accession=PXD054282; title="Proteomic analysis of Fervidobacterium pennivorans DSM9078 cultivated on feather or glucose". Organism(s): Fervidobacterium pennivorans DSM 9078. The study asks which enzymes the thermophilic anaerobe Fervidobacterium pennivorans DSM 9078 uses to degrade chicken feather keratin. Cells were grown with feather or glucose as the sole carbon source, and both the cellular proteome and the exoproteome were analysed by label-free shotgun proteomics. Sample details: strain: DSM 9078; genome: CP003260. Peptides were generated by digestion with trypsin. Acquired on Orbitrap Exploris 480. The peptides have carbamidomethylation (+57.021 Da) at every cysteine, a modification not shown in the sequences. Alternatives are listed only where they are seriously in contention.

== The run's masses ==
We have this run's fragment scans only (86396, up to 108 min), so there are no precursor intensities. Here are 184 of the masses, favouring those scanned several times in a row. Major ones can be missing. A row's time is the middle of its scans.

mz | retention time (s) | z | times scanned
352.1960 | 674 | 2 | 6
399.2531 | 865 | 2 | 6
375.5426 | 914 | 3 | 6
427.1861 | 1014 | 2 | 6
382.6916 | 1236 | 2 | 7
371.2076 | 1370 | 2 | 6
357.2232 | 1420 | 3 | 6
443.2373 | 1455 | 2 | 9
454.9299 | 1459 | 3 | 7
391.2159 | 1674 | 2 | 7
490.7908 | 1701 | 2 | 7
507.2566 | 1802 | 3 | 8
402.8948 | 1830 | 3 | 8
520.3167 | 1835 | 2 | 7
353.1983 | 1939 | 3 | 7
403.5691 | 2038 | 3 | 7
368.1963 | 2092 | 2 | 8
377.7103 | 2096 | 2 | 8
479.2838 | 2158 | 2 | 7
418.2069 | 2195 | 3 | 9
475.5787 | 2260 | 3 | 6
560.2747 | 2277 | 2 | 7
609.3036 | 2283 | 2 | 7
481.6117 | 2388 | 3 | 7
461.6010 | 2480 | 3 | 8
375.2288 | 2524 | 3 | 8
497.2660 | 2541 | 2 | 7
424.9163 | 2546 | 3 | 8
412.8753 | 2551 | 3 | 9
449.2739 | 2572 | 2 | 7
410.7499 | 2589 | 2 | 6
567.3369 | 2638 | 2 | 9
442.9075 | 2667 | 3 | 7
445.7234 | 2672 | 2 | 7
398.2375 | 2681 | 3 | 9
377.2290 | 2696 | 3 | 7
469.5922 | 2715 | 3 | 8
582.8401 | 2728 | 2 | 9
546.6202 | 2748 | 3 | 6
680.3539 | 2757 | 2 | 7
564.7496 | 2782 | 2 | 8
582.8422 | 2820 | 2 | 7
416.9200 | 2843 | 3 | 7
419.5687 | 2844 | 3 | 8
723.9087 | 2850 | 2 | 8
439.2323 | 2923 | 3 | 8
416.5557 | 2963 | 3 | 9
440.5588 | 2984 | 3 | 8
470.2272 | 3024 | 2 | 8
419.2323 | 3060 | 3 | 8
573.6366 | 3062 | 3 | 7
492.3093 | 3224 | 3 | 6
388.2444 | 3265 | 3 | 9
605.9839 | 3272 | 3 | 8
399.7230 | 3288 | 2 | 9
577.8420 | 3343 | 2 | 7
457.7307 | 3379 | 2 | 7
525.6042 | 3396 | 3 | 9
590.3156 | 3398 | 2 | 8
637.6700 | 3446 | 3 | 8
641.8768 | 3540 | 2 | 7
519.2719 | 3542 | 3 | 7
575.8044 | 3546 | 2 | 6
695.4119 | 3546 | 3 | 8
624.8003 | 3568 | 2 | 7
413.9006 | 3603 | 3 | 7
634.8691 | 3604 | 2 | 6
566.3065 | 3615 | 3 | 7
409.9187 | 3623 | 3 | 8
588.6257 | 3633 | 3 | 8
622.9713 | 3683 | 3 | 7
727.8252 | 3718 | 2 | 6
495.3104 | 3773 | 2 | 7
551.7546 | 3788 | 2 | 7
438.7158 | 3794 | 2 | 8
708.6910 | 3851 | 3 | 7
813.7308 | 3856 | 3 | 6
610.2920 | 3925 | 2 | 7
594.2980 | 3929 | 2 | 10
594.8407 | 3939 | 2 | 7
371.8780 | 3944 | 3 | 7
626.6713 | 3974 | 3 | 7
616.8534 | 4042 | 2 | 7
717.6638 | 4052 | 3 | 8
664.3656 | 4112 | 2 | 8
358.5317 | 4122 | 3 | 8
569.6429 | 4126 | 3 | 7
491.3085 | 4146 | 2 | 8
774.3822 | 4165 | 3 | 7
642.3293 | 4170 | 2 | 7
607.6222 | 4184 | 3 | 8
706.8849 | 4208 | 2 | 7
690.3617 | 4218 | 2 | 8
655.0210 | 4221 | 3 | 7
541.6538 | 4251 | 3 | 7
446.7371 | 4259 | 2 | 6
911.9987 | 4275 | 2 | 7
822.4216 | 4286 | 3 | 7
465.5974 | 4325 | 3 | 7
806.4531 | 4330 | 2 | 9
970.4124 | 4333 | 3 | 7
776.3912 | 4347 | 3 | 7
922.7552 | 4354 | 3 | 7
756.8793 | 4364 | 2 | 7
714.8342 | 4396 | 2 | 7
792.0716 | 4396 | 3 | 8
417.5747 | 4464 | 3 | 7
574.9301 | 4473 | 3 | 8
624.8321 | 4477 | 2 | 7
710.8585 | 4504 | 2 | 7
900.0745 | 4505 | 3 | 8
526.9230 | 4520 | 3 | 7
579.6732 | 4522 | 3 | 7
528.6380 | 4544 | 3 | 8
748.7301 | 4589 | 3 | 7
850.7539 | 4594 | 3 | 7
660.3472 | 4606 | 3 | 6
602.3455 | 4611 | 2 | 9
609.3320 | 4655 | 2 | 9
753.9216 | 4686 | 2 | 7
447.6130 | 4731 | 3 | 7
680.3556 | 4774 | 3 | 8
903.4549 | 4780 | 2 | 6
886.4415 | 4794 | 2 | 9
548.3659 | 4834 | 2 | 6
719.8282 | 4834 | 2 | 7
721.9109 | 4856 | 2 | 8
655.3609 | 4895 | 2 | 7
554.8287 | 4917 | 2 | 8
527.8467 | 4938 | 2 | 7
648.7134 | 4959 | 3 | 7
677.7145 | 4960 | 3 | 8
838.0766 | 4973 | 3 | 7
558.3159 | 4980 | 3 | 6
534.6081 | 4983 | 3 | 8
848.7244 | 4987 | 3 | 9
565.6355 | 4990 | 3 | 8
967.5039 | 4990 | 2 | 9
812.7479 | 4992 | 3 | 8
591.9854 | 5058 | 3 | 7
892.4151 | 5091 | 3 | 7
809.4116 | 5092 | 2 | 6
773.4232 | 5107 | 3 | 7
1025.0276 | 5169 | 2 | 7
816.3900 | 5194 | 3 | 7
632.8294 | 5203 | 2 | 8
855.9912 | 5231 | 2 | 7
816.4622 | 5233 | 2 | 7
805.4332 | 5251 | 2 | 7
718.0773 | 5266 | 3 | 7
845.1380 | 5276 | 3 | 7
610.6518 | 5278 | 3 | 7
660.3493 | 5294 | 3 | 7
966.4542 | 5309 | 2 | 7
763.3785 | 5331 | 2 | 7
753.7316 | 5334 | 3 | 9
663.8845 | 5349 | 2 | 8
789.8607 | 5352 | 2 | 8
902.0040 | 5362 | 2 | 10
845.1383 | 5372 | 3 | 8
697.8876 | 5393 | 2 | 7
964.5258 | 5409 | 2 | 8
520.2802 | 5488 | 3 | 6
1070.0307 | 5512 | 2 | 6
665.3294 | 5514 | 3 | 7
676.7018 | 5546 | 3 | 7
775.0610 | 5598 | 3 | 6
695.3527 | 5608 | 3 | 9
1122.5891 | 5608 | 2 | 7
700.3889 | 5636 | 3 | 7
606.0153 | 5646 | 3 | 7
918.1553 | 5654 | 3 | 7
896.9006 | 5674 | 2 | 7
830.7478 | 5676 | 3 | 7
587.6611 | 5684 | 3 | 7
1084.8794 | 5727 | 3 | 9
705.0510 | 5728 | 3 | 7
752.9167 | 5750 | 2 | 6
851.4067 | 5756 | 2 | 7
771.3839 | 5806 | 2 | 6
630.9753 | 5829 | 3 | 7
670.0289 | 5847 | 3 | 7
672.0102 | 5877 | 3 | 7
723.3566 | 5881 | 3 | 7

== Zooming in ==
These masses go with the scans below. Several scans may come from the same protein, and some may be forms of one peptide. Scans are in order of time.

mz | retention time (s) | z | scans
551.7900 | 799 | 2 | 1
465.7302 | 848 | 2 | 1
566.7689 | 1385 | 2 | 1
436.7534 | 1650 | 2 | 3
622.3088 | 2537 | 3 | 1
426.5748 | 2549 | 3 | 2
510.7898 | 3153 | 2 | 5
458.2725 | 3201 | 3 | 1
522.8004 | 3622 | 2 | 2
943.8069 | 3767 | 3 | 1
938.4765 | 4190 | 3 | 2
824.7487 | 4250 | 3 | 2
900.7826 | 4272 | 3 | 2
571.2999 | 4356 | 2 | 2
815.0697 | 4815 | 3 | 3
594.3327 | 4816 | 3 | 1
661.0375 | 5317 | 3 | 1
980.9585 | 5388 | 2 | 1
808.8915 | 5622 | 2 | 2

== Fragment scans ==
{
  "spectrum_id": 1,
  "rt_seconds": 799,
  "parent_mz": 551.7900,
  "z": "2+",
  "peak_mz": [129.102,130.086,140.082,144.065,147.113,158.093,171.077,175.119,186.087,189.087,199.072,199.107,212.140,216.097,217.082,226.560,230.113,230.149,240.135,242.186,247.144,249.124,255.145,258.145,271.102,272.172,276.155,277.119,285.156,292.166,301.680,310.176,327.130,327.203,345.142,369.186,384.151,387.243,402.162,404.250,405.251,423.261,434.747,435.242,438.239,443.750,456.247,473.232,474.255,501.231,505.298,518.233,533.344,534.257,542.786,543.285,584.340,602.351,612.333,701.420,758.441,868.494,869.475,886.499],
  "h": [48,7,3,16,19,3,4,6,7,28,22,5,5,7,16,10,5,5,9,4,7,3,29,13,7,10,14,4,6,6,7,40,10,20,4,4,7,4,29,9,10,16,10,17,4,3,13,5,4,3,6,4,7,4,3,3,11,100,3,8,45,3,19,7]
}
Peak identities: 602.351 (y5) | 129.102 (y1-18) | 758.441 (y7) | 402.162 (b4) | 189.087 (a2) | 199.072 (b2-18) | 327.203 (int PTK) | 869.475 (y8-17) | 147.113 (y1) | 435.242 (y8-17(2+)) | 217.082 (b2) | 276.155 (y2) | 456.247 (int PTKE) | 258.145 (y2-18) | 584.340 (y5-18) | 434.747 (y8-18(2+)) | 327.130 (b3-18) | 404.250 (y3) | 701.420 (y6) | 886.499 (y8) | 130.086 (y1-17) | 186.087 (int QG) | 301.680 (y5(2+)) | 384.151 (b4-18) | 285.156 (int QGV) | 505.298 (y4) | 230.113 (int TQ) | 199.107 (int PT) | 212.140 (int TK-18) | 230.149 (int TK) | 345.142 (b3) | 443.750 (y8(2+)) | 868.494 (y8-18) | 158.093 (int QG-28) | 543.285 (prec-18(2+) M+1) | 501.231 (b5) | 542.786 (prec-18(2+))
Top hit: DTQGVPTKEK (0.99)
Protein: Zn-dependent protease-like protein (Ferpe_1908, H9UEL4)

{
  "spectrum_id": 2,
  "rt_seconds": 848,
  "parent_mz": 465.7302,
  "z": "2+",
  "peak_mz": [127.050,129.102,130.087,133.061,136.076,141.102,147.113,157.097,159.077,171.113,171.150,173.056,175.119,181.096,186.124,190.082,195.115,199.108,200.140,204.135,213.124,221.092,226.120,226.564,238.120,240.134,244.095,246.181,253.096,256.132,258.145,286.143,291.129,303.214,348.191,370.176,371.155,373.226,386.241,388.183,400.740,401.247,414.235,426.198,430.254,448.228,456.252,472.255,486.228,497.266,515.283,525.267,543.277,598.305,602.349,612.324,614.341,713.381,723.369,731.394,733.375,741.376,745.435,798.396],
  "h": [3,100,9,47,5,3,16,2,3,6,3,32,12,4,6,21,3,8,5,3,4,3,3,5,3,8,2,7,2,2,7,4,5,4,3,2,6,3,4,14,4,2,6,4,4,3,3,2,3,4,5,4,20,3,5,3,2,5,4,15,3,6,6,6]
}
Peak identities: 133.061 (y1) | 173.056 (y2-17) | 190.082 (y2) | 543.277 (b5) | 388.183 (y4) | 240.134 (b2-18) | 199.108 (b4-17(2+)) | 258.145 (b2) | 798.396 (b8) | 741.376 (b7) | 371.155 (y4-17) | 414.235 (b4) | 291.129 (y3) | 515.283 (a5) | 713.381 (a7) | 386.241 (a4) | 525.267 (b5-18) | 723.369 (b7-18) | 370.176 (y4-18)
Top hit: KEGVEPTGN (0.99)
Protein: Zn-dependent protease-like protein (Ferpe_1908, H9UEL4)

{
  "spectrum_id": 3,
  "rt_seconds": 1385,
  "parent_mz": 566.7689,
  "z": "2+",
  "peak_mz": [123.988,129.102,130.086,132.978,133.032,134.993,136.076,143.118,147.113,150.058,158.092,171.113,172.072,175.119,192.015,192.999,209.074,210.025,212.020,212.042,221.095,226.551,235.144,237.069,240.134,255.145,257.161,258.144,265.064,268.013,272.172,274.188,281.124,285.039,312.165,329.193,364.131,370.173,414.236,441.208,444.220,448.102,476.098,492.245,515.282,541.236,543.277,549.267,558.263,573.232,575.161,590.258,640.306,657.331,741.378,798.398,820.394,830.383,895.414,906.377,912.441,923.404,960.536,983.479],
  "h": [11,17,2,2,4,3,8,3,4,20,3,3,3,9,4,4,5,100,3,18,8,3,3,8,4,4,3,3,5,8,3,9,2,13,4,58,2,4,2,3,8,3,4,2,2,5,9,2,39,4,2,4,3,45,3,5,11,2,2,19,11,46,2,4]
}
Against scan 2, this peptide measures about 202.08 Da heavier. Shared peaks include scan 2's b2, b4, b5, b7 and b8. Shifted by that mass: scan 2's y4 to 590.258 (y6 here).
Peak identities: 150.058 (y1) | 912.441 (b9) | 543.277 (b5) | 221.095 (y2) | 798.398 (b8) | 983.479 (b10) | 573.232 (y6-17) | 240.134 (b2-18) | 590.258 (y6) | 741.378 (b7) | 258.144 (b2) | 414.236 (b4) | 895.414 (b9-17) | 492.245 (b10(2+)) | 515.282 (a5)
Top hit: KEGVEPTGNAM (0.99)
Protein: Zn-dependent protease-like protein (Ferpe_1908, H9UEL4)

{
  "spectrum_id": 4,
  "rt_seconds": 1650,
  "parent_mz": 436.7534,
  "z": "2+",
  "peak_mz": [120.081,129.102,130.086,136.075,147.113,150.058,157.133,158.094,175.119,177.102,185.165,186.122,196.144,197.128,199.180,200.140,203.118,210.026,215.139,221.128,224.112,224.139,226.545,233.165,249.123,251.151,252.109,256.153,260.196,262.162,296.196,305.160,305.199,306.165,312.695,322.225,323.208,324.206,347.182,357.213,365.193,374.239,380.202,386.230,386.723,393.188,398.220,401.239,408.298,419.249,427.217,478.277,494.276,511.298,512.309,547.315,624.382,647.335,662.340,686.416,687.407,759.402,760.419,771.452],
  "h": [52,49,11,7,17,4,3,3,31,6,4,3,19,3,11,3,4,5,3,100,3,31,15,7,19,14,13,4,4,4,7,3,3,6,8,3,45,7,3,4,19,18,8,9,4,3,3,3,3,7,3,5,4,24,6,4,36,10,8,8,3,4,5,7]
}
Peak identities: 221.128 (a2) | 120.081 (Imm-F) | 129.102 (y1-18) | 624.382 (y5) | 511.298 (y4) | 249.123 (b2) | 365.193 (int LHN) | 374.239 (y3) | 147.113 (y1) | 251.151 (int LH) | 252.109 (int HN) | 130.086 (y1-17) | 386.230 (y6(2+)) | 312.695 (y5(2+)) | 771.452 (y6) | 478.277 (int LHNL) | 260.196 (y2) | 256.153 (y4(2+)) | 357.213 (y3-17) | 494.276 (y4-17) | 398.220 (int FLH) | 224.112 (int HN-28)
Top hit: TFLHNLK (0.99)
Protein: Zn-dependent protease-like protein (Ferpe_1908, H9UEL4)

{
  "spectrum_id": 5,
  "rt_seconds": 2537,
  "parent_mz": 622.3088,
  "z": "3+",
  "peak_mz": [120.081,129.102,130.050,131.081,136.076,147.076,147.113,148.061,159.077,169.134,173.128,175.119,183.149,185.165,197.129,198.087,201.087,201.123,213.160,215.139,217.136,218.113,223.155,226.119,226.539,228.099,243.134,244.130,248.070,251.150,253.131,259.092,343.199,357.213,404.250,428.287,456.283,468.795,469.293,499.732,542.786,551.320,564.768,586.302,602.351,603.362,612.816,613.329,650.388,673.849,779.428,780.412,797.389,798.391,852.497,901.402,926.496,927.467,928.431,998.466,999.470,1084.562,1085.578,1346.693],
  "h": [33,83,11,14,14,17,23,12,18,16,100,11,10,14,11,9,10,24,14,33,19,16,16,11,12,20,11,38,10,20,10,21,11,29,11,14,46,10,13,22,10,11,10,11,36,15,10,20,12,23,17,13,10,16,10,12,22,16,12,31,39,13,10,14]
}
Against scan 1, the neutral mass is about 762.34 Da heavier. The peaks in common include scan 1's y1, y3 and y5.
Peak identities: 173.128 (a2) | 129.102 (y1-18) | 602.351 (y5) | 120.081 (Imm-F) | 201.123 (b2) | 673.849 (y12(2+)) | 147.113 (y1) | 1346.693 (y12) | 1084.562 (y10-18) | 404.250 (y3) | 542.786 (y10-18(2+))
Top hit: SISCAPFDTQGVPTKEK (0.75)
Protein: Zn-dependent protease-like protein (Ferpe_1908, H9UEL4), if the peptide is right

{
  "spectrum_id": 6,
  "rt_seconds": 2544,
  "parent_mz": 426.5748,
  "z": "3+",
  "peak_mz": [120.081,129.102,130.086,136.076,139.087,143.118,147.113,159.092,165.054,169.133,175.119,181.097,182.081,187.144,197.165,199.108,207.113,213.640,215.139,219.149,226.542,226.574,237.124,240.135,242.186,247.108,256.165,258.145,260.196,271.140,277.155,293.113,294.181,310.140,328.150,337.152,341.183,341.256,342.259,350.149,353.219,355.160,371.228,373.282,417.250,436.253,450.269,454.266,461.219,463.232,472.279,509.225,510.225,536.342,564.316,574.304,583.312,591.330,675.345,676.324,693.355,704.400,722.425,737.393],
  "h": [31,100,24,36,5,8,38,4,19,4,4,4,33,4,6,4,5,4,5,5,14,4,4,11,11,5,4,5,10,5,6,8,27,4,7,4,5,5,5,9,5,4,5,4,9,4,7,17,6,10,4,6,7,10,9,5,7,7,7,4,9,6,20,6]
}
Peak identities: 129.102 (y1-18) | 147.113 (y1) | 120.081 (Imm-F) | 294.181 (y2) | 130.086 (y1-17) | 454.266 (b4-18) | 240.135 (b2-18) | 564.316 (y5) | 693.355 (y6) | 675.345 (y6-18) | 450.269 (y4) | 277.155 (y2-17) | 258.145 (b2) | 341.183 (b3-18) | 271.140 (int NGV) | 472.279 (b4) | 676.324 (y6-17)
Top hit: EKTIIENGVFK (0.99)
Protein: Zn-dependent protease-like protein (Ferpe_1908, H9UEL4)

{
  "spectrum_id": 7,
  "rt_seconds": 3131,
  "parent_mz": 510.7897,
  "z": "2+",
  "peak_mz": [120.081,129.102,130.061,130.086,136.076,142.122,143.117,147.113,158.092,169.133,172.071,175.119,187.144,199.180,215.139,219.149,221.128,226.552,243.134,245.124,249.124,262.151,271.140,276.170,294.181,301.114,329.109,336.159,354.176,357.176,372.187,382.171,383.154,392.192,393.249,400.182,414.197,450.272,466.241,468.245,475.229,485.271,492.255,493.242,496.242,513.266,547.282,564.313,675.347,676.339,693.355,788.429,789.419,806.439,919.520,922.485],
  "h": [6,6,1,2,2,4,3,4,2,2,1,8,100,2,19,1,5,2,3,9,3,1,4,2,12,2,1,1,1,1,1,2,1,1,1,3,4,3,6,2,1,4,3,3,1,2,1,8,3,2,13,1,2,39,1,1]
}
Compared with scan 6, this peptide measures about 257.14 Da lighter. Shared peaks include that scan's y1, y2, y4, y5 and y6. Moved by the same mass: scan 6's b4 to 215.139 (b2 here).
Peak identities: 187.144 (a2) | 806.439 (y7) | 215.139 (b2) | 693.355 (y6) | 294.181 (y2) | 564.313 (y5) | 129.102 (y1-18) | 120.081 (Imm-F) | 414.197 (int IENG) | 271.140 (int NGV) | 147.113 (y1) | 450.272 (y4) | 400.182 (int ENGV) | 243.134 (int IE) | 675.347 (y6-18) | 301.114 (int ENG) | 789.419 (y7-17) | 130.086 (y1-17) | 276.170 (y2-18) | 172.071 (int NG) | 393.249 (y3) | 547.282 (y5-17) | 788.429 (y7-18) | 919.520 (y8) | 357.176 (int IEN)
Top hit: TIIENGVFK (0.99)
Protein: Zn-dependent protease-like protein (Ferpe_1908, H9UEL4)

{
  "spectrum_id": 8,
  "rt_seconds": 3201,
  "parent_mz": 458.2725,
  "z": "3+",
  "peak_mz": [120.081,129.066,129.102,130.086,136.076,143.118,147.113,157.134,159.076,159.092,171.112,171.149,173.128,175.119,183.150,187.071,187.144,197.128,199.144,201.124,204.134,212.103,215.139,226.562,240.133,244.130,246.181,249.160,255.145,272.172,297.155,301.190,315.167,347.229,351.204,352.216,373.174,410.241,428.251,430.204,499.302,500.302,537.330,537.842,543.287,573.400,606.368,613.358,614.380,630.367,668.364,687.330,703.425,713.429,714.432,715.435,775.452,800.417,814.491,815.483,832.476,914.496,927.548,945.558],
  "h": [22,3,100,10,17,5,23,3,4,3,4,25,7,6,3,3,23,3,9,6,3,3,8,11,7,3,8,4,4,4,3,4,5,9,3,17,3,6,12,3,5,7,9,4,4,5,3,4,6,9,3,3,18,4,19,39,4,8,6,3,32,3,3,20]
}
Peak identities: 129.102 (y1-18) | 832.476 (y8) | 147.113 (y1) | 945.558 (y9) | 428.251 (b4) | 130.086 (y1-17) | 537.330 (y10(2+)) | 630.367 (y12(2+)) | 347.229 (y3) | 800.417 (b8) | 246.181 (y2) | 410.241 (b4-18) | 573.400 (y5) | 315.167 (int GEK) | 143.118 (a2) | 171.112 (b2) | 775.452 (y7) | 297.155 (int GEK-18) | 373.174 (int IGSD) | 927.548 (y9-18) | 668.364 (b7-17)
Top hit: IGEKIGSDILTVK (0.99)
Protein: Zn-dependent protease-like protein (Ferpe_1908, H9UEL4)

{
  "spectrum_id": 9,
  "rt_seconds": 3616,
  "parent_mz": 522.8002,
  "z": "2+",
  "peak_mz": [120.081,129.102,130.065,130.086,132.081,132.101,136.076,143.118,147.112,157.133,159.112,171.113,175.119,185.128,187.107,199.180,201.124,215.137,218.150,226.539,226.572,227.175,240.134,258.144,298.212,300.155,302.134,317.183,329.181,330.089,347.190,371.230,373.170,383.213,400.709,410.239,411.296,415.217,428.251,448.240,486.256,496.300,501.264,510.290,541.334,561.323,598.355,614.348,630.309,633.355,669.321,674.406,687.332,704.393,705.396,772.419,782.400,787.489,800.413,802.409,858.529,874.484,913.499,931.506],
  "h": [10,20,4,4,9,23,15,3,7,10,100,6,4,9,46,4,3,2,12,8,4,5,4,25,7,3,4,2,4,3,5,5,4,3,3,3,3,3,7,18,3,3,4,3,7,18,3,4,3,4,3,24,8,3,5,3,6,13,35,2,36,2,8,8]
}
Compared with scan 8, this peptide measures about 328.21 Da lighter. Shared peaks include that scan's b2, b4 and b8.
Peak identities: 800.413 (b8) | 258.144 (int IGS) | 132.101 (y1) | 931.506 (y9) | 913.499 (b9) | 428.251 (b4) | 541.334 (b5) | 171.113 (b2) | 782.400 (b8-18) | 371.230 (int EKI) | 227.175 (y2-18) | 373.170 (int IGSD) | 240.134 (int IGS-18) | 772.419 (a8) | 143.118 (a2) | 400.709 (b8(2+)) | 598.355 (b6) | 486.256 (y5-18) | 410.239 (b4-18) | 300.155 (b3) | 874.484 (y8)
Top hit: IGEKIGSDIL (0.99)
Protein: Zn-dependent protease-like protein (Ferpe_1908, H9UEL4)

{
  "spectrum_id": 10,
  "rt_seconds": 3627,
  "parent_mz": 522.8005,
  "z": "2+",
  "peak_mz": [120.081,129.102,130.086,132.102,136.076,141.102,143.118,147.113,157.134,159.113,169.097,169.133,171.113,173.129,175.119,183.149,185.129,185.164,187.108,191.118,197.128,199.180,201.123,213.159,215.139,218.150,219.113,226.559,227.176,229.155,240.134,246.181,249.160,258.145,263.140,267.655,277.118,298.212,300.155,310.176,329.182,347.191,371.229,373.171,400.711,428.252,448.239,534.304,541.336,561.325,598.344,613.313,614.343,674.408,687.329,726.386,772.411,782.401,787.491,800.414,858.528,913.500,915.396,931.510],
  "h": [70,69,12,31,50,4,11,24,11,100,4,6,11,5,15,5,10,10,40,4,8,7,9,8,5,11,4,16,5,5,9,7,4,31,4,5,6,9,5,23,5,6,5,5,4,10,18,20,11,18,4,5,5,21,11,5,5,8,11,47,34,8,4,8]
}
The same precursor as scan 9 and at about the same time. Recurring here: scan 9's b3, b4, b5, b8, b8(2+), b9, y1 and y9.
Peak identities: 800.414 (b8) | 132.102 (y1) | 143.118 (a2) | 171.113 (b2) | 541.336 (b5) | 428.252 (b4) | 782.401 (b8-18) | 931.510 (y9) | 913.500 (b9) | 227.176 (y2-18) | 300.155 (b3) | 400.711 (b8(2+))
Top hit: IGEKIGSDIL (0.99)
Protein: Zn-dependent protease-like protein (Ferpe_1908, H9UEL4)

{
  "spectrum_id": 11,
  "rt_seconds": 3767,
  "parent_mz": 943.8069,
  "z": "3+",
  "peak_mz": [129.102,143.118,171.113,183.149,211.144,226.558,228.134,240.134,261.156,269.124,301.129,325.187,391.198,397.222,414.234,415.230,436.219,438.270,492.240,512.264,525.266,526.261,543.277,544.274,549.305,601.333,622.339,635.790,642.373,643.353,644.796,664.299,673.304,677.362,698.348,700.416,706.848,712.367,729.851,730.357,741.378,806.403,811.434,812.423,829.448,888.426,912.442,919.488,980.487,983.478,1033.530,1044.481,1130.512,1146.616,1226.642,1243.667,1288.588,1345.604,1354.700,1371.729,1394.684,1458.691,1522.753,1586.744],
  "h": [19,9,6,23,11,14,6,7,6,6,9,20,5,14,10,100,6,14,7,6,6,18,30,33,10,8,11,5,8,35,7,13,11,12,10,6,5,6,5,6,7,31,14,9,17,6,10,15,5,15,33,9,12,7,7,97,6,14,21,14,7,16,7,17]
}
Compared with scan 3, the neutral mass is about 1696.88 Da heavier. Recurring here: scan 3's b4, b5, b7, b9, b10 and b10(2+).
Peak identities: 415.230 (y4) | 1243.667 (y11) | 1033.530 (y9) | 544.274 (y5) | 806.403 (y7) | 543.277 (b5) | 183.149 (int PI-28) | 1354.700 (y12-17) | 325.187 (int PIN) | 129.102 (y1-18) | 526.261 (y5-18) | 1586.744 (b16) | 1458.691 (b15) | 983.478 (b10) | 919.488 (y8) | 1371.729 (y12) | 1345.604 (b14) | 397.222 (y4-18) | 438.270 (int PINL) | 664.299 (b14-18(2+)) | 677.362 (y12-18(2+)) | 1130.512 (b11) | 673.304 (b14(2+)) | 622.339 (y11(2+)) | 211.144 (int PI) | 912.442 (b9) | 414.234 (b4) | 143.118 (int GI-28) | 601.333 (int PINLY) | 1146.616 (y10) | 1522.753 (b16-64) | 240.134 (b2-18) | 492.240 (b10(2+)) | 1394.684 (b15-64) | 1226.642 (y11-17) | 741.378 (b7) | 644.796 (b13(2+)) | 730.357 (b15(2+) M+1) | 525.266 (b5-18) | 269.124 (int PGN) | 1288.588 (b13) | 171.113 (int GI) | 228.134 (int IN) | 261.156 (y2) | 635.790 (b13-18(2+)) | 729.851 (b15(2+)) | 391.198 (int NLY)
Top hit: KEGVEPTGNAM[+15.9949]GTGIQPINLYVEPGNK (0.99)
Protein: Zn-dependent protease-like protein (Ferpe_1908, H9UEL4)

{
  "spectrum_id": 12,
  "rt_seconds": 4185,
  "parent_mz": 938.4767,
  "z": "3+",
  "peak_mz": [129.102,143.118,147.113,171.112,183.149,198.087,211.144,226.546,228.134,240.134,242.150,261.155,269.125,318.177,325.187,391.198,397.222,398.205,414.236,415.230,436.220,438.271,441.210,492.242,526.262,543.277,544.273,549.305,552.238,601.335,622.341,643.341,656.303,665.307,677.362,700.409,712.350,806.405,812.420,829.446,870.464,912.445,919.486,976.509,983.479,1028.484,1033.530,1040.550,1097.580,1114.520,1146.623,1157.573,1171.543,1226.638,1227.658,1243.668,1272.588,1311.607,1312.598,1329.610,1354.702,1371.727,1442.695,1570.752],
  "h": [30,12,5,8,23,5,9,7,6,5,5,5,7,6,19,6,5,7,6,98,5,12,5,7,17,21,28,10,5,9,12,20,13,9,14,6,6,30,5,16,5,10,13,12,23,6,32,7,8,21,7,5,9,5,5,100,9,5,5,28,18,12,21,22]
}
Relative to scan 11, the neutral mass is about 15.99 Da lighter. Shared peaks include that scan's y5, y7, y8, y9, y10, y11, y11(2+) and y12. Moved by the same mass, divided by the ion's charge: scan 11's b11 to 1114.520, b13 to 1272.588, b14 to 1329.610, b14(2+) to 665.307, b15 to 1442.695.
Peak identities: 1243.668 (y11) | 415.230 (y4) | 1033.530 (y9) | 129.102 (y1-18) | 806.405 (y7) | 544.273 (y5) | 1329.610 (b14) | 983.479 (b10) | 183.149 (int PI-28) | 1570.752 (b16) | 1442.695 (b15) | 1114.520 (b11) | 543.277 (b5) | 643.341 (y6) | 325.187 (int PIN) | 1354.702 (y12-17) | 526.262 (y5-18) | 677.362 (y12-18(2+)) | 919.486 (y8) | 656.303 (b14-18(2+)) | 622.341 (y11(2+)) | 438.271 (int PINL) | 143.118 (int GI-28) | 1371.727 (y12) | 912.445 (b9) | 665.307 (b14(2+)) | 601.335 (int PINLY) | 1272.588 (b13) | 1171.543 (b12) | 211.144 (int PI) | 171.112 (int GI) | 398.205 (y4-17) | 1146.623 (y10) | 492.242 (b10(2+)) | 269.125 (int PGN) | 414.236 (b4) | 228.134 (int IN) | 318.177 (y3) | 391.198 (int NLY) | 397.222 (y4-18) | 240.134 (b2-18) | 147.113 (y1) | 261.155 (y2) | 1226.638 (y11-17) | 242.150 (int IQ) | 1311.607 (b14-18) | 441.210 (int PTGNA)
Top hit: KEGVEPTGNAMGTGIQPINLYVEPGNK (0.99)
Protein: Zn-dependent protease-like protein (Ferpe_1908, H9UEL4)

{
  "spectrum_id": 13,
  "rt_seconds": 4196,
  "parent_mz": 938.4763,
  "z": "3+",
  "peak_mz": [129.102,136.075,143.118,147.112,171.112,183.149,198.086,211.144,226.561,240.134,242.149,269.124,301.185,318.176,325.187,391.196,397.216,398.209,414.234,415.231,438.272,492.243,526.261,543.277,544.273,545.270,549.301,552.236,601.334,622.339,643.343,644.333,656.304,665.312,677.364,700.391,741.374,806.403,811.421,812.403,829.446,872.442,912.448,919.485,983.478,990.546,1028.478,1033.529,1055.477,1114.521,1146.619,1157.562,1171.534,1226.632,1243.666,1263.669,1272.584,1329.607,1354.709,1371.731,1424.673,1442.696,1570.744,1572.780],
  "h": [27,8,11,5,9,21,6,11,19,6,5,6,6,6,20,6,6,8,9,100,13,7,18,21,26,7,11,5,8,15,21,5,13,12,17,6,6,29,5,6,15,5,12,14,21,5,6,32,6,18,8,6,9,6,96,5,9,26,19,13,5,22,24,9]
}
The same precursor as scan 12 and at about the same time. Recurring here: scan 12's y6, y7, y8, y9, y10, y11, y11(2+) and y12.
Peak identities: 415.231 (y4) | 1243.666 (y11) | 1033.529 (y9) | 806.403 (y7) | 129.102 (y1-18) | 1329.607 (b14) | 544.273 (y5) | 1570.744 (b16) | 1442.696 (b15) | 183.149 (int PI-28) | 983.478 (b10) | 543.277 (b5) | 643.343 (y6) | 325.187 (int PIN) | 1354.709 (y12-17) | 1114.521 (b11) | 526.261 (y5-18) | 677.364 (y12-18(2+)) | 622.339 (y11(2+)) | 919.485 (y8) | 438.272 (int PINL) | 1371.731 (y12) | 656.304 (b14-18(2+)) | 665.312 (b14(2+)) | 912.448 (b9) | 211.144 (int PI) | 143.118 (int GI-28) | 171.112 (int GI) | 414.234 (b4) | 1272.584 (b13) | 1171.534 (b12) | 136.075 (Imm-Y) | 398.209 (y4-17) | 601.334 (int PINLY) | 1146.619 (y10) | 492.243 (b10(2+)) | 240.134 (b2-18) | 397.216 (y4-18) | 741.374 (b7) | 391.196 (b8-17(2+)) | 269.124 (int PGN) | 1226.632 (y11-17) | 318.176 (y3) | 1424.673 (b15-18) | 147.112 (y1) | 242.149 (int IQ)
Top hit: KEGVEPTGNAMGTGIQPINLYVEPGNK (0.99)
Protein: Zn-dependent protease-like protein (Ferpe_1908, H9UEL4)

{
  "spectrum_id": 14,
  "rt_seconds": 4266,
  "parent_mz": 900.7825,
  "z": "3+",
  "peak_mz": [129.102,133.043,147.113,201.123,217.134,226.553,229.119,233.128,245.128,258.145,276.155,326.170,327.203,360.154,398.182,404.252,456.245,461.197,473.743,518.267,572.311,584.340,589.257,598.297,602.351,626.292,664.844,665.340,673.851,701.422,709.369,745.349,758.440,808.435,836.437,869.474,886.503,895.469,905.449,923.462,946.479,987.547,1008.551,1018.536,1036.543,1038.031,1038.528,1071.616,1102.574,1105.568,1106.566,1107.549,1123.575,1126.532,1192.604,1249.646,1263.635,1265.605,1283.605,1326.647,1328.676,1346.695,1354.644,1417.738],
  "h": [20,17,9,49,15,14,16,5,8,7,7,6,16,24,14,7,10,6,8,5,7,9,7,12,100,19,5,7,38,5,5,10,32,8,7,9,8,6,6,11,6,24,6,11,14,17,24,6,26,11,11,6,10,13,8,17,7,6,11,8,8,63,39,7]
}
Relative to scan 1, the neutral mass is about 1597.76 Da heavier. Shared peaks include that scan's y1, y2, y3, y5, y6, y7 and y8.
Peak identities: 602.351 (y5) | 1346.695 (y12) | 201.123 (a2) | 1354.644 (b12) | 673.851 (y12(2+)) | 758.440 (y7) | 1102.574 (y10) | 987.547 (y9) | 360.154 (int PFD) | 1038.528 (y19(2+) M+1) | 129.102 (y1-18) | 626.292 (b5) | 1038.031 (y19(2+)) | 133.043 (Imm-C(cam)) | 1249.646 (y11) | 327.203 (int PTK) | 229.119 (b2) | 217.134 (int PF-28) | 1036.543 (b9) | 398.182 (int PYH) | 598.297 (a5) | 1018.536 (b9-18) | 923.462 (b8) | 1106.566 (y20(2+)) | 1105.568 (b10-18) | 1283.605 (b11) | 1123.575 (b10) | 456.245 (int PTKE) | 869.474 (y8-17) | 584.340 (y5-18) | 147.113 (y1) | 1326.647 (a12) | 245.128 (int PF) | 1328.676 (y12-18) | 808.435 (a7) | 886.503 (y8) | 404.252 (y3) | 276.155 (y2) | 665.340 (y12-17(2+)) | 836.437 (b7) | 1417.738 (y13) | 258.145 (y2-18) | 1265.605 (b11-18) | 1008.551 (a9) | 326.170 (b3) | 905.449 (b8-18) | 895.469 (a8) | 701.422 (y6) | 709.369 (y13(2+)) | 664.844 (y12-18(2+))
Top hit: DLPYHPLSISCAPFDTQGVPTKEK (0.99)
Protein: Zn-dependent protease-like protein (Ferpe_1908, H9UEL4)

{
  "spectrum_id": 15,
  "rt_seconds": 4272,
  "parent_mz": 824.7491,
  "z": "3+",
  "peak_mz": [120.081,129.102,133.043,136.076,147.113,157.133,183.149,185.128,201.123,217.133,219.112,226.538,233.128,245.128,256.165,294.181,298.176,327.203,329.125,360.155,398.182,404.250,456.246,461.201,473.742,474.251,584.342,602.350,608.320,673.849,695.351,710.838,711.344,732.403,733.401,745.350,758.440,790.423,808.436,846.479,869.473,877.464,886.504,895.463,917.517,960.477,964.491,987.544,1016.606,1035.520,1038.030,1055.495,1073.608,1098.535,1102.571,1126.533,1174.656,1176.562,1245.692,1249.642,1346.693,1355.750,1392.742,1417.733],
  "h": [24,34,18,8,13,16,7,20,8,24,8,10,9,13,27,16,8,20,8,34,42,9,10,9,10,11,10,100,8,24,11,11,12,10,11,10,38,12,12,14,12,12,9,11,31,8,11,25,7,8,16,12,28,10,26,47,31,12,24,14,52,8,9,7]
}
Relative to scan 14, the neutral mass is about 228.10 Da lighter. The peaks in common include that scan's y8, y9, y10, y11, y12, y12(2+), y13 and y19(2+). Moved by the same mass: that scan's b5 to 398.182 (b3 here), b8 to 695.351 (b6 here), b9 to 808.436 (b7 here), b10 to 895.463 (b8 here), b11 to 1055.495 (b9 here).
Peak identities: 602.350 (y5) | 1346.693 (y12) | 1126.533 (b10) | 398.182 (b3) | 758.440 (y7) | 129.102 (y1-18) | 360.155 (int PFD) | 1102.571 (y10) | 987.544 (y9) | 673.849 (y12(2+)) | 217.133 (int PF-28) | 120.081 (Imm-F) | 327.203 (int PTK) | 133.043 (Imm-C(cam)) | 1038.030 (y19(2+)) | 1249.642 (y11) | 147.113 (y1) | 245.128 (int PF) | 869.473 (y8-17) | 808.436 (b7) | 877.464 (b8-18) | 1055.495 (b9) | 790.423 (b7-18) | 695.351 (b6) | 895.463 (b8) | 456.246 (int PTKE) | 584.342 (y5-18) | 1098.535 (a10) | 886.504 (y8) | 404.250 (y3) | 233.128 (a2) | 461.201 (int PFDT) | 608.320 (b5) | 329.125 (int CAP) | 298.176 (int PLS) | 201.123 (int LS) | 136.076 (Imm-Y) | 1417.733 (y13)
Top hit: PYHPLSISCAPFDTQGVPTKEK (0.99)
Protein: Zn-dependent protease-like protein (Ferpe_1908, H9UEL4)

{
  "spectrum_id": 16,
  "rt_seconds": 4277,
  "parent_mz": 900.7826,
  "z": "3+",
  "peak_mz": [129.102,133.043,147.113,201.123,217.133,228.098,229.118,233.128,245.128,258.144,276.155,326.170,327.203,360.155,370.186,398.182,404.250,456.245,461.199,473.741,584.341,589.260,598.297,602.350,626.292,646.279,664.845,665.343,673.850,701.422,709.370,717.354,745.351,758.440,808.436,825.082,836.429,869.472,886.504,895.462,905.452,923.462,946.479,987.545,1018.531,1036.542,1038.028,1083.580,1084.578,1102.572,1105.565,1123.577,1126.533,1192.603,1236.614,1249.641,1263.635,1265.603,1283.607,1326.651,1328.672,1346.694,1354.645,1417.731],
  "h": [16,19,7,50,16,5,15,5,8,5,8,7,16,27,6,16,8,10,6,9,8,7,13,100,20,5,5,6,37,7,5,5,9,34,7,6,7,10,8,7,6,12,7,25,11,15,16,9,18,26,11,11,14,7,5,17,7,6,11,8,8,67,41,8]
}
Same precursor as scan 14 and at about the same time. The peaks in common include that scan's y9, y10, y11, y12, y12(2+), y13, y13(2+) and y19(2+).
Peak identities: 602.350 (y5) | 1346.694 (y12) | 201.123 (a2) | 1354.645 (b12) | 673.850 (y12(2+)) | 758.440 (y7) | 360.155 (int PFD) | 1102.572 (y10) | 987.545 (y9) | 626.292 (b5) | 133.043 (Imm-C(cam)) | 1249.641 (y11) | 1038.028 (y19(2+)) | 129.102 (y1-18) | 217.133 (int PF-28) | 327.203 (int PTK) | 398.182 (int PYH) | 229.118 (b2) | 1036.542 (b9) | 598.297 (a5) | 923.462 (b8) | 1105.565 (b10-18) | 1018.531 (b9-18) | 1123.577 (b10) | 1283.607 (b11) | 869.472 (y8-17) | 456.245 (int PTKE) | 1328.672 (y12-18) | 886.504 (y8) | 584.341 (y5-18) | 245.128 (int PF) | 404.250 (y3) | 1417.731 (y13) | 1326.651 (a12) | 276.155 (y2) | 701.422 (y6) | 326.170 (b3) | 895.462 (a8) | 836.429 (b7) | 589.260 (int PFDTQ) | 808.436 (a7) | 147.113 (y1) | 905.452 (b8-18) | 1265.603 (b11-18) | 461.199 (int PFDT) | 665.343 (y12-17(2+)) | 258.144 (y2-18) | 646.279 (int PFDTQG) | 717.354 (b13-18(2+)) | 1236.614 (y22(2+)) | 664.845 (y12-18(2+)) | 709.370 (y13(2+))
Top hit: DLPYHPLSISCAPFDTQGVPTKEK (0.99)
Protein: Zn-dependent protease-like protein (Ferpe_1908, H9UEL4)

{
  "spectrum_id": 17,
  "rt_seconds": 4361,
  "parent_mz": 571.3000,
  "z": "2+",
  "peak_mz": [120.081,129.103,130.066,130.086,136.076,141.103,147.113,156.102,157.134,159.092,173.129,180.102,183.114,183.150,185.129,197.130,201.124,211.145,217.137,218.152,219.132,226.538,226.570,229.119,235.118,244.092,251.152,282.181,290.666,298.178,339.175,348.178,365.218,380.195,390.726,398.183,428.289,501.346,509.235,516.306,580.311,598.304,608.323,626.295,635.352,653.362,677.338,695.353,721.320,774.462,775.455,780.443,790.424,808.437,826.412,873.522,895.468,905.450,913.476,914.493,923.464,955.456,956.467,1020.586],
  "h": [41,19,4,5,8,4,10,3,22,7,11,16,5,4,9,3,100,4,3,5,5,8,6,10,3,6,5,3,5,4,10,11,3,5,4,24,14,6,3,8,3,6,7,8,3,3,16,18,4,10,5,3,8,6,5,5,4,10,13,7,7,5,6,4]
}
Peak identities: 201.124 (a2) | 398.183 (int PYH) | 695.353 (int PYHPLS) | 913.476 (y8) | 905.450 (b8-18) | 229.119 (b2) | 516.306 (y5) | 136.076 (Imm-Y) | 626.295 (b5) | 608.323 (int PYHPL) | 923.464 (b8) | 598.304 (a5) | 219.132 (y2) | 298.178 (a3) | 895.468 (y8-18) | 653.362 (y6) | 635.352 (y6-18)
Top hit: DLPYHPLSIS (0.40)
Protein: Zn-dependent protease-like protein (Ferpe_1908, H9UEL4), if the peptide is right

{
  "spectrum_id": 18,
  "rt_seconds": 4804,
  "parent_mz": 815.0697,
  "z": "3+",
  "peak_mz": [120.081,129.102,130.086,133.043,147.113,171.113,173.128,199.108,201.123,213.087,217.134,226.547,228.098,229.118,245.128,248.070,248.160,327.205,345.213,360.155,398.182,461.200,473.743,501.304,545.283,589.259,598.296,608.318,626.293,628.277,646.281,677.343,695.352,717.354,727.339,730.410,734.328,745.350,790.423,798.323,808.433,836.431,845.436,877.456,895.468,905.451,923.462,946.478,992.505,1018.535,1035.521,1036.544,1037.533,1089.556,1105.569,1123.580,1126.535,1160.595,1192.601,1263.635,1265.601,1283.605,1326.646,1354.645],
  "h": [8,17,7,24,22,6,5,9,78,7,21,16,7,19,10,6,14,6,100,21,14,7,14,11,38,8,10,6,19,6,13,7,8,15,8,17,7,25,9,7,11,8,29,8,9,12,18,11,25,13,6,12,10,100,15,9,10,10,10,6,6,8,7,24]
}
Relative to scan 14, this peptide measures about 257.14 Da lighter. Recurring here: scan 14's b5, b7, b8, b9, b10, b11, b12 and y1. Shifted by that mass: scan 14's y5 to 345.213 (y3 here), y7 to 501.304 (y5 here), y9 to 730.410 (y7 here), y10 to 845.436 (y8 here), y11 to 992.505 (y9 here).
Peak identities: 345.213 (y3) | 1089.556 (y10) | 201.123 (a2) | 545.283 (y10(2+)) | 845.436 (y8) | 992.505 (y9) | 133.043 (Imm-C(cam)) | 1354.645 (b12) | 147.113 (y1) | 360.155 (int PFD) | 217.134 (int PF-28) | 626.293 (b5) | 229.118 (b2) | 923.462 (b8) | 730.410 (y7) | 129.102 (y1-18) | 1105.569 (b10-18) | 717.354 (b13-18(2+)) | 248.160 (y2) | 398.182 (int PYH) | 646.281 (int PFDTQG) | 1018.535 (b9-18) | 1036.544 (b9) | 905.451 (b8-18) | 808.433 (a7) | 501.304 (y5) | 245.128 (int PF) | 598.296 (a5) | 1160.595 (y11) | 1123.580 (b10) | 895.468 (a8) | 199.108 (int PT) | 120.081 (Imm-F) | 1283.605 (b11) | 695.352 (int PYHPLS) | 589.259 (int PFDTQ) | 836.431 (b7) | 461.200 (int PFDT) | 130.086 (y1-17) | 1326.646 (a12) | 171.113 (int PT-28) | 1265.601 (b11-18) | 327.205 (y3-18) | 608.318 (int PYHPL) | 248.070 (int SC)
Top hit: DLPYHPLSISCAPFDTQGVPTK (0.99)
Protein: Zn-dependent protease-like protein (Ferpe_1908, H9UEL4)

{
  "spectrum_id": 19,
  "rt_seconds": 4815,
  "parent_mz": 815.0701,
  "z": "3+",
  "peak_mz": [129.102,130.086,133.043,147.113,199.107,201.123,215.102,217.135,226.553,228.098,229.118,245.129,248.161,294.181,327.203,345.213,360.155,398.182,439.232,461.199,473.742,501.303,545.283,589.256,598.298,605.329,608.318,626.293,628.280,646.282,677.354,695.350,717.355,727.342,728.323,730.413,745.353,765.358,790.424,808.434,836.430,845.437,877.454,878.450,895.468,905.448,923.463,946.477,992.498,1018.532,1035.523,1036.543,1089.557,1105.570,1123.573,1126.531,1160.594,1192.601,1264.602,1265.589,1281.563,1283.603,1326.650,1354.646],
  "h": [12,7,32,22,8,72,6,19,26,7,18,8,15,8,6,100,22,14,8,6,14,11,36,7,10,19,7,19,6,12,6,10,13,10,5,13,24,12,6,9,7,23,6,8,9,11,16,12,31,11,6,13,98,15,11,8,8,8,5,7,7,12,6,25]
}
Same precursor as scan 18 and at about the same time. The peaks in common include that scan's y3, y5, y7, y8, y9, y10, y10(2+) and y11.
Peak identities: 345.213 (y3) | 1089.557 (y10) | 201.123 (a2) | 545.283 (y10(2+)) | 133.043 (Imm-C(cam)) | 992.498 (y9) | 1354.646 (b12) | 845.437 (y8) | 360.155 (int PFD) | 147.113 (y1) | 626.293 (b5) | 217.135 (int PF-28) | 229.118 (b2) | 923.463 (b8) | 1105.570 (b10-18) | 248.161 (y2) | 398.182 (int PYH) | 717.355 (b13-18(2+)) | 730.413 (y7) | 1036.543 (b9) | 646.282 (int PFDTQG) | 129.102 (y1-18) | 1283.603 (b11) | 501.303 (y5) | 905.448 (b8-18) | 1018.532 (b9-18) | 1123.573 (b10) | 598.298 (a5) | 695.350 (int PYHPLS) | 808.434 (a7) | 895.468 (a8) | 1160.594 (y11) | 199.107 (int PT) | 245.129 (int PF) | 608.318 (int PYHPL) | 130.086 (y1-17) | 1265.589 (b11-18) | 836.430 (b7) | 327.203 (y3-18) | 1326.650 (a12)
Top hit: DLPYHPLSISCAPFDTQGVPTK (0.99)
Protein: Zn-dependent protease-like protein (Ferpe_1908, H9UEL4)
Further peaks fit a co-eluting peptide: VDEATCIGCGVCENLCPDVFK (3+, m/z 815.02): 215.102 (b2) | 294.181 (y2) | 605.329 (y5) | 765.358 (y6) | 878.450 (y7) | 1281.563 (y10)

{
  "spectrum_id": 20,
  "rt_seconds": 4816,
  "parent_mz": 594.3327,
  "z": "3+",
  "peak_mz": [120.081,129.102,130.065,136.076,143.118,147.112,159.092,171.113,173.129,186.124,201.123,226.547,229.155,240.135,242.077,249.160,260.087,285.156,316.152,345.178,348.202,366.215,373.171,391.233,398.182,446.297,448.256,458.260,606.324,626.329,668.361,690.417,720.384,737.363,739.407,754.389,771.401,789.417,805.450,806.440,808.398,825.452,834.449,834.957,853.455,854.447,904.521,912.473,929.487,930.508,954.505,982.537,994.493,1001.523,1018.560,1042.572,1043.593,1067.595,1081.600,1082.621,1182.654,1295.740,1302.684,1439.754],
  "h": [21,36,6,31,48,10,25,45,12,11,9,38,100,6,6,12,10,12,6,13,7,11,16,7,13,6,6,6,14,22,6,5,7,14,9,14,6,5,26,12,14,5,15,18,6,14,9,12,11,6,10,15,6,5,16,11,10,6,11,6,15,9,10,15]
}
Peak identities: 229.155 (y2) | 143.118 (a2) | 171.113 (b2) | 136.076 (Imm-Y) | 626.329 (y5) | 834.957 (y15(2+) M+1) | 373.171 (b4) | 1182.654 (y10) | 982.537 (y8) | 834.449 (y15(2+)) | 854.447 (y7) | 345.178 (a4) | 398.182 (int PYH) | 173.129 (int TV-28) | 1042.572 (b10) | 366.215 (y3) | 1081.600 (y9) | 260.087 (int GSD) | 201.123 (int TV) | 1295.740 (y11) | 739.407 (y6) | 348.202 (y3-18) | 316.152 (int SDI) | 242.077 (int GSD-18) | 240.135 (b3-18) | 825.452 (b15(2+))
Top hit: IGSDILTVKDLPYHPL (0.99)
Protein: Zn-dependent protease-like protein (Ferpe_1908, H9UEL4)

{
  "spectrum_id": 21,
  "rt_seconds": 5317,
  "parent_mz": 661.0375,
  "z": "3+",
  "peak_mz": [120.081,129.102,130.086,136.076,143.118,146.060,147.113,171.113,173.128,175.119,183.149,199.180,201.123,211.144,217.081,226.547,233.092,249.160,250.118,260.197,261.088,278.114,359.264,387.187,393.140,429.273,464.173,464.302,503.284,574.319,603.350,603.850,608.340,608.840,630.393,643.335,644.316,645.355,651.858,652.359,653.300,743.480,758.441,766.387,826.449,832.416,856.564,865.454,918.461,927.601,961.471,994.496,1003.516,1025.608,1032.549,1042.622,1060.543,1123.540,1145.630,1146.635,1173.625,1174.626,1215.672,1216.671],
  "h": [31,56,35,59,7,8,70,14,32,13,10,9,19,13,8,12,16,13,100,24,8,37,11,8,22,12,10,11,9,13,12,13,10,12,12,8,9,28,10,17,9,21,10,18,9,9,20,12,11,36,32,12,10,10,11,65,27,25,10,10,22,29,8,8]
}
Compared with scan 20, the neutral mass is about 200.11 Da heavier. Recurring here: that scan's b2. Moved by the same mass: scan 20's y2 to 429.273 (y4 here), y5 to 826.449 (y7 here).
Peak identities: 136.076 (Imm-Y) | 201.123 (y2-18) | 171.113 (b2) | 429.273 (y4) | 826.449 (y7) | 143.118 (a2)
Top hit: IGSDILTVKDLPYHPLSI (0.55)
Protein: Zn-dependent protease-like protein (Ferpe_1908, H9UEL4), if the peptide is right

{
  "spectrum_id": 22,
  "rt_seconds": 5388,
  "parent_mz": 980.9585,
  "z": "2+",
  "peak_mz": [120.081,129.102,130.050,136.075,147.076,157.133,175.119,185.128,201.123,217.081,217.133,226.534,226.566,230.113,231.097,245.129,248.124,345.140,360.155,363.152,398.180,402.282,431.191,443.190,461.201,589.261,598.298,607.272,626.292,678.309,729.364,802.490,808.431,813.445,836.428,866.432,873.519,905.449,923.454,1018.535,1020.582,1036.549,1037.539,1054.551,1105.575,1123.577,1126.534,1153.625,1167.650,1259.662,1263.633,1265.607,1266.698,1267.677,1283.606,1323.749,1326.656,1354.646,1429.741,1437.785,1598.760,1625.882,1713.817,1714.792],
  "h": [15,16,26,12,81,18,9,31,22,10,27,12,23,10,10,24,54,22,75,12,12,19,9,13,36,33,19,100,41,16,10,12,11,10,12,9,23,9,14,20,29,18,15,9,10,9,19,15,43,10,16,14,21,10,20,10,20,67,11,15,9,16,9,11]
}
Compared with scan 18, the neutral mass is about 482.28 Da lighter. Shared peaks include that scan's b5, b7, b8, b9, b10, b11 and b12. Moved by the same mass: that scan's y7 to 248.124 (y2 here), y8 to 363.152 (y3 here), y10 to 607.272 (y5 here), y11 to 678.309 (y6 here).
Peak identities: 607.272 (y5) | 147.076 (y1) | 360.155 (int PFD) | 1354.646 (b12) | 248.124 (y2) | 626.292 (b5) | 461.201 (int PFDT) | 589.261 (y5-18) | 217.133 (int PF-28) | 130.050 (y1-17) | 245.129 (int PF) | 345.140 (y3-18) | 201.123 (a2) | 1283.606 (b11) | 1018.535 (b9-18) | 1326.656 (a12) | 598.298 (a5) | 1036.549 (b9) | 678.309 (y6) | 120.081 (Imm-F) | 1265.607 (b11-18) | 923.454 (b8) | 836.428 (b7) | 398.180 (int PYH) | 363.152 (y3) | 136.075 (Imm-Y) | 1714.792 (y15-18) | 808.431 (a7) | 217.081 (int DT) | 230.113 (y2-18) | 1105.575 (b10-18) | 231.097 (y2-17) | 1598.760 (b14) | 431.191 (int APFD) | 905.449 (b8-18) | 1123.577 (b10)
Top hit: DLPYHPLSISCAPFDTQ (0.99)
Protein: Zn-dependent protease-like protein (Ferpe_1908, H9UEL4)

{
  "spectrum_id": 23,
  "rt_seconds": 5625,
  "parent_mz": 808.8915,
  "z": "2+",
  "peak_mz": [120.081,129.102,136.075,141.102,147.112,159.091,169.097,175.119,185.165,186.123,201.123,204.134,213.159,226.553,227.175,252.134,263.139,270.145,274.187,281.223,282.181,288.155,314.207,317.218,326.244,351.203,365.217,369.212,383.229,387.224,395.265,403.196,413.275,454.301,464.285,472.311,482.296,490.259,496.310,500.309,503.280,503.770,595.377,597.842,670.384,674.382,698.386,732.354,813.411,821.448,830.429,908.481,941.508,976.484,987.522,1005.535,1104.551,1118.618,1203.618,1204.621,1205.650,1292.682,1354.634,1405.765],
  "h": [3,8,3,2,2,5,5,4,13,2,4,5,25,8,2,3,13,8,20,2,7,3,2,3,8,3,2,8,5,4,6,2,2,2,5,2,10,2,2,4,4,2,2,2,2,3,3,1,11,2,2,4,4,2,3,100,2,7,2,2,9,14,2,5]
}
Peak identities: none
Top hit: no reliable match

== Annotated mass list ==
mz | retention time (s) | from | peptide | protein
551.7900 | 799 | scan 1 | DTQGVPTKEK | Zn-dependent protease-like protein (H9UEL4)
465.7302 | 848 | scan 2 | KEGVEPTGN | Zn-dependent protease-like protein (H9UEL4)
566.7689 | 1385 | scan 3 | KEGVEPTGNAM | Zn-dependent protease-like protein (H9UEL4)
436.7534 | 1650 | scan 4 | TFLHNLK | Zn-dependent protease-like protein (H9UEL4)
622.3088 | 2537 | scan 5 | SISCAPFDTQGVPTKEK (uncertain) | Zn-dependent protease-like protein (H9UEL4), if the peptide is right
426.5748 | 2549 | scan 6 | EKTIIENGVFK | Zn-dependent protease-like protein (H9UEL4)
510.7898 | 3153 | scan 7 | TIIENGVFK | Zn-dependent protease-like protein (H9UEL4)
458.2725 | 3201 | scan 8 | IGEKIGSDILTVK | Zn-dependent protease-like protein (H9UEL4)
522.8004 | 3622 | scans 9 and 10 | IGEKIGSDIL | Zn-dependent protease-like protein (H9UEL4)
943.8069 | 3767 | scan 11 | KEGVEPTGNAM[+15.9949]GTGIQPINLYVEPGNK | Zn-dependent protease-like protein (H9UEL4)
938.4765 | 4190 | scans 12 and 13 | KEGVEPTGNAMGTGIQPINLYVEPGNK | Zn-dependent protease-like protein (H9UEL4)
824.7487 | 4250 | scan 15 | PYHPLSISCAPFDTQGVPTKEK | Zn-dependent protease-like protein (H9UEL4)
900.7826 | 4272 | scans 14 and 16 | DLPYHPLSISCAPFDTQGVPTKEK | Zn-dependent protease-like protein (H9UEL4)
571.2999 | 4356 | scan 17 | DLPYHPLSIS (only a guess) | Zn-dependent protease-like protein (H9UEL4), if the peptide is right
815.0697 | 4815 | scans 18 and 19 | DLPYHPLSISCAPFDTQGVPTK | Zn-dependent protease-like protein (H9UEL4)
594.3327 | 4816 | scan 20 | IGSDILTVKDLPYHPL | Zn-dependent protease-like protein (H9UEL4)
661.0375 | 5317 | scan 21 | IGSDILTVKDLPYHPLSI (uncertain) | Zn-dependent protease-like protein (H9UEL4), if the peptide is right
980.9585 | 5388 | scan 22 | DLPYHPLSISCAPFDTQ | Zn-dependent protease-like protein (H9UEL4)
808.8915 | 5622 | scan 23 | unlabelled | -

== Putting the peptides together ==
- Scans 1, 2, 3, 4, 6, 7, 8, 9, 10, 11, 12, 13, 14, 15, 16, 18, 19, 20 and 22: 14 peptides of Zn-dependent protease-like protein (Ferpe_1908, H9UEL4). These scans cover residues 258-310 and 314-340 of its 435 residues. Scans 5, 17 and 21 may belong here too.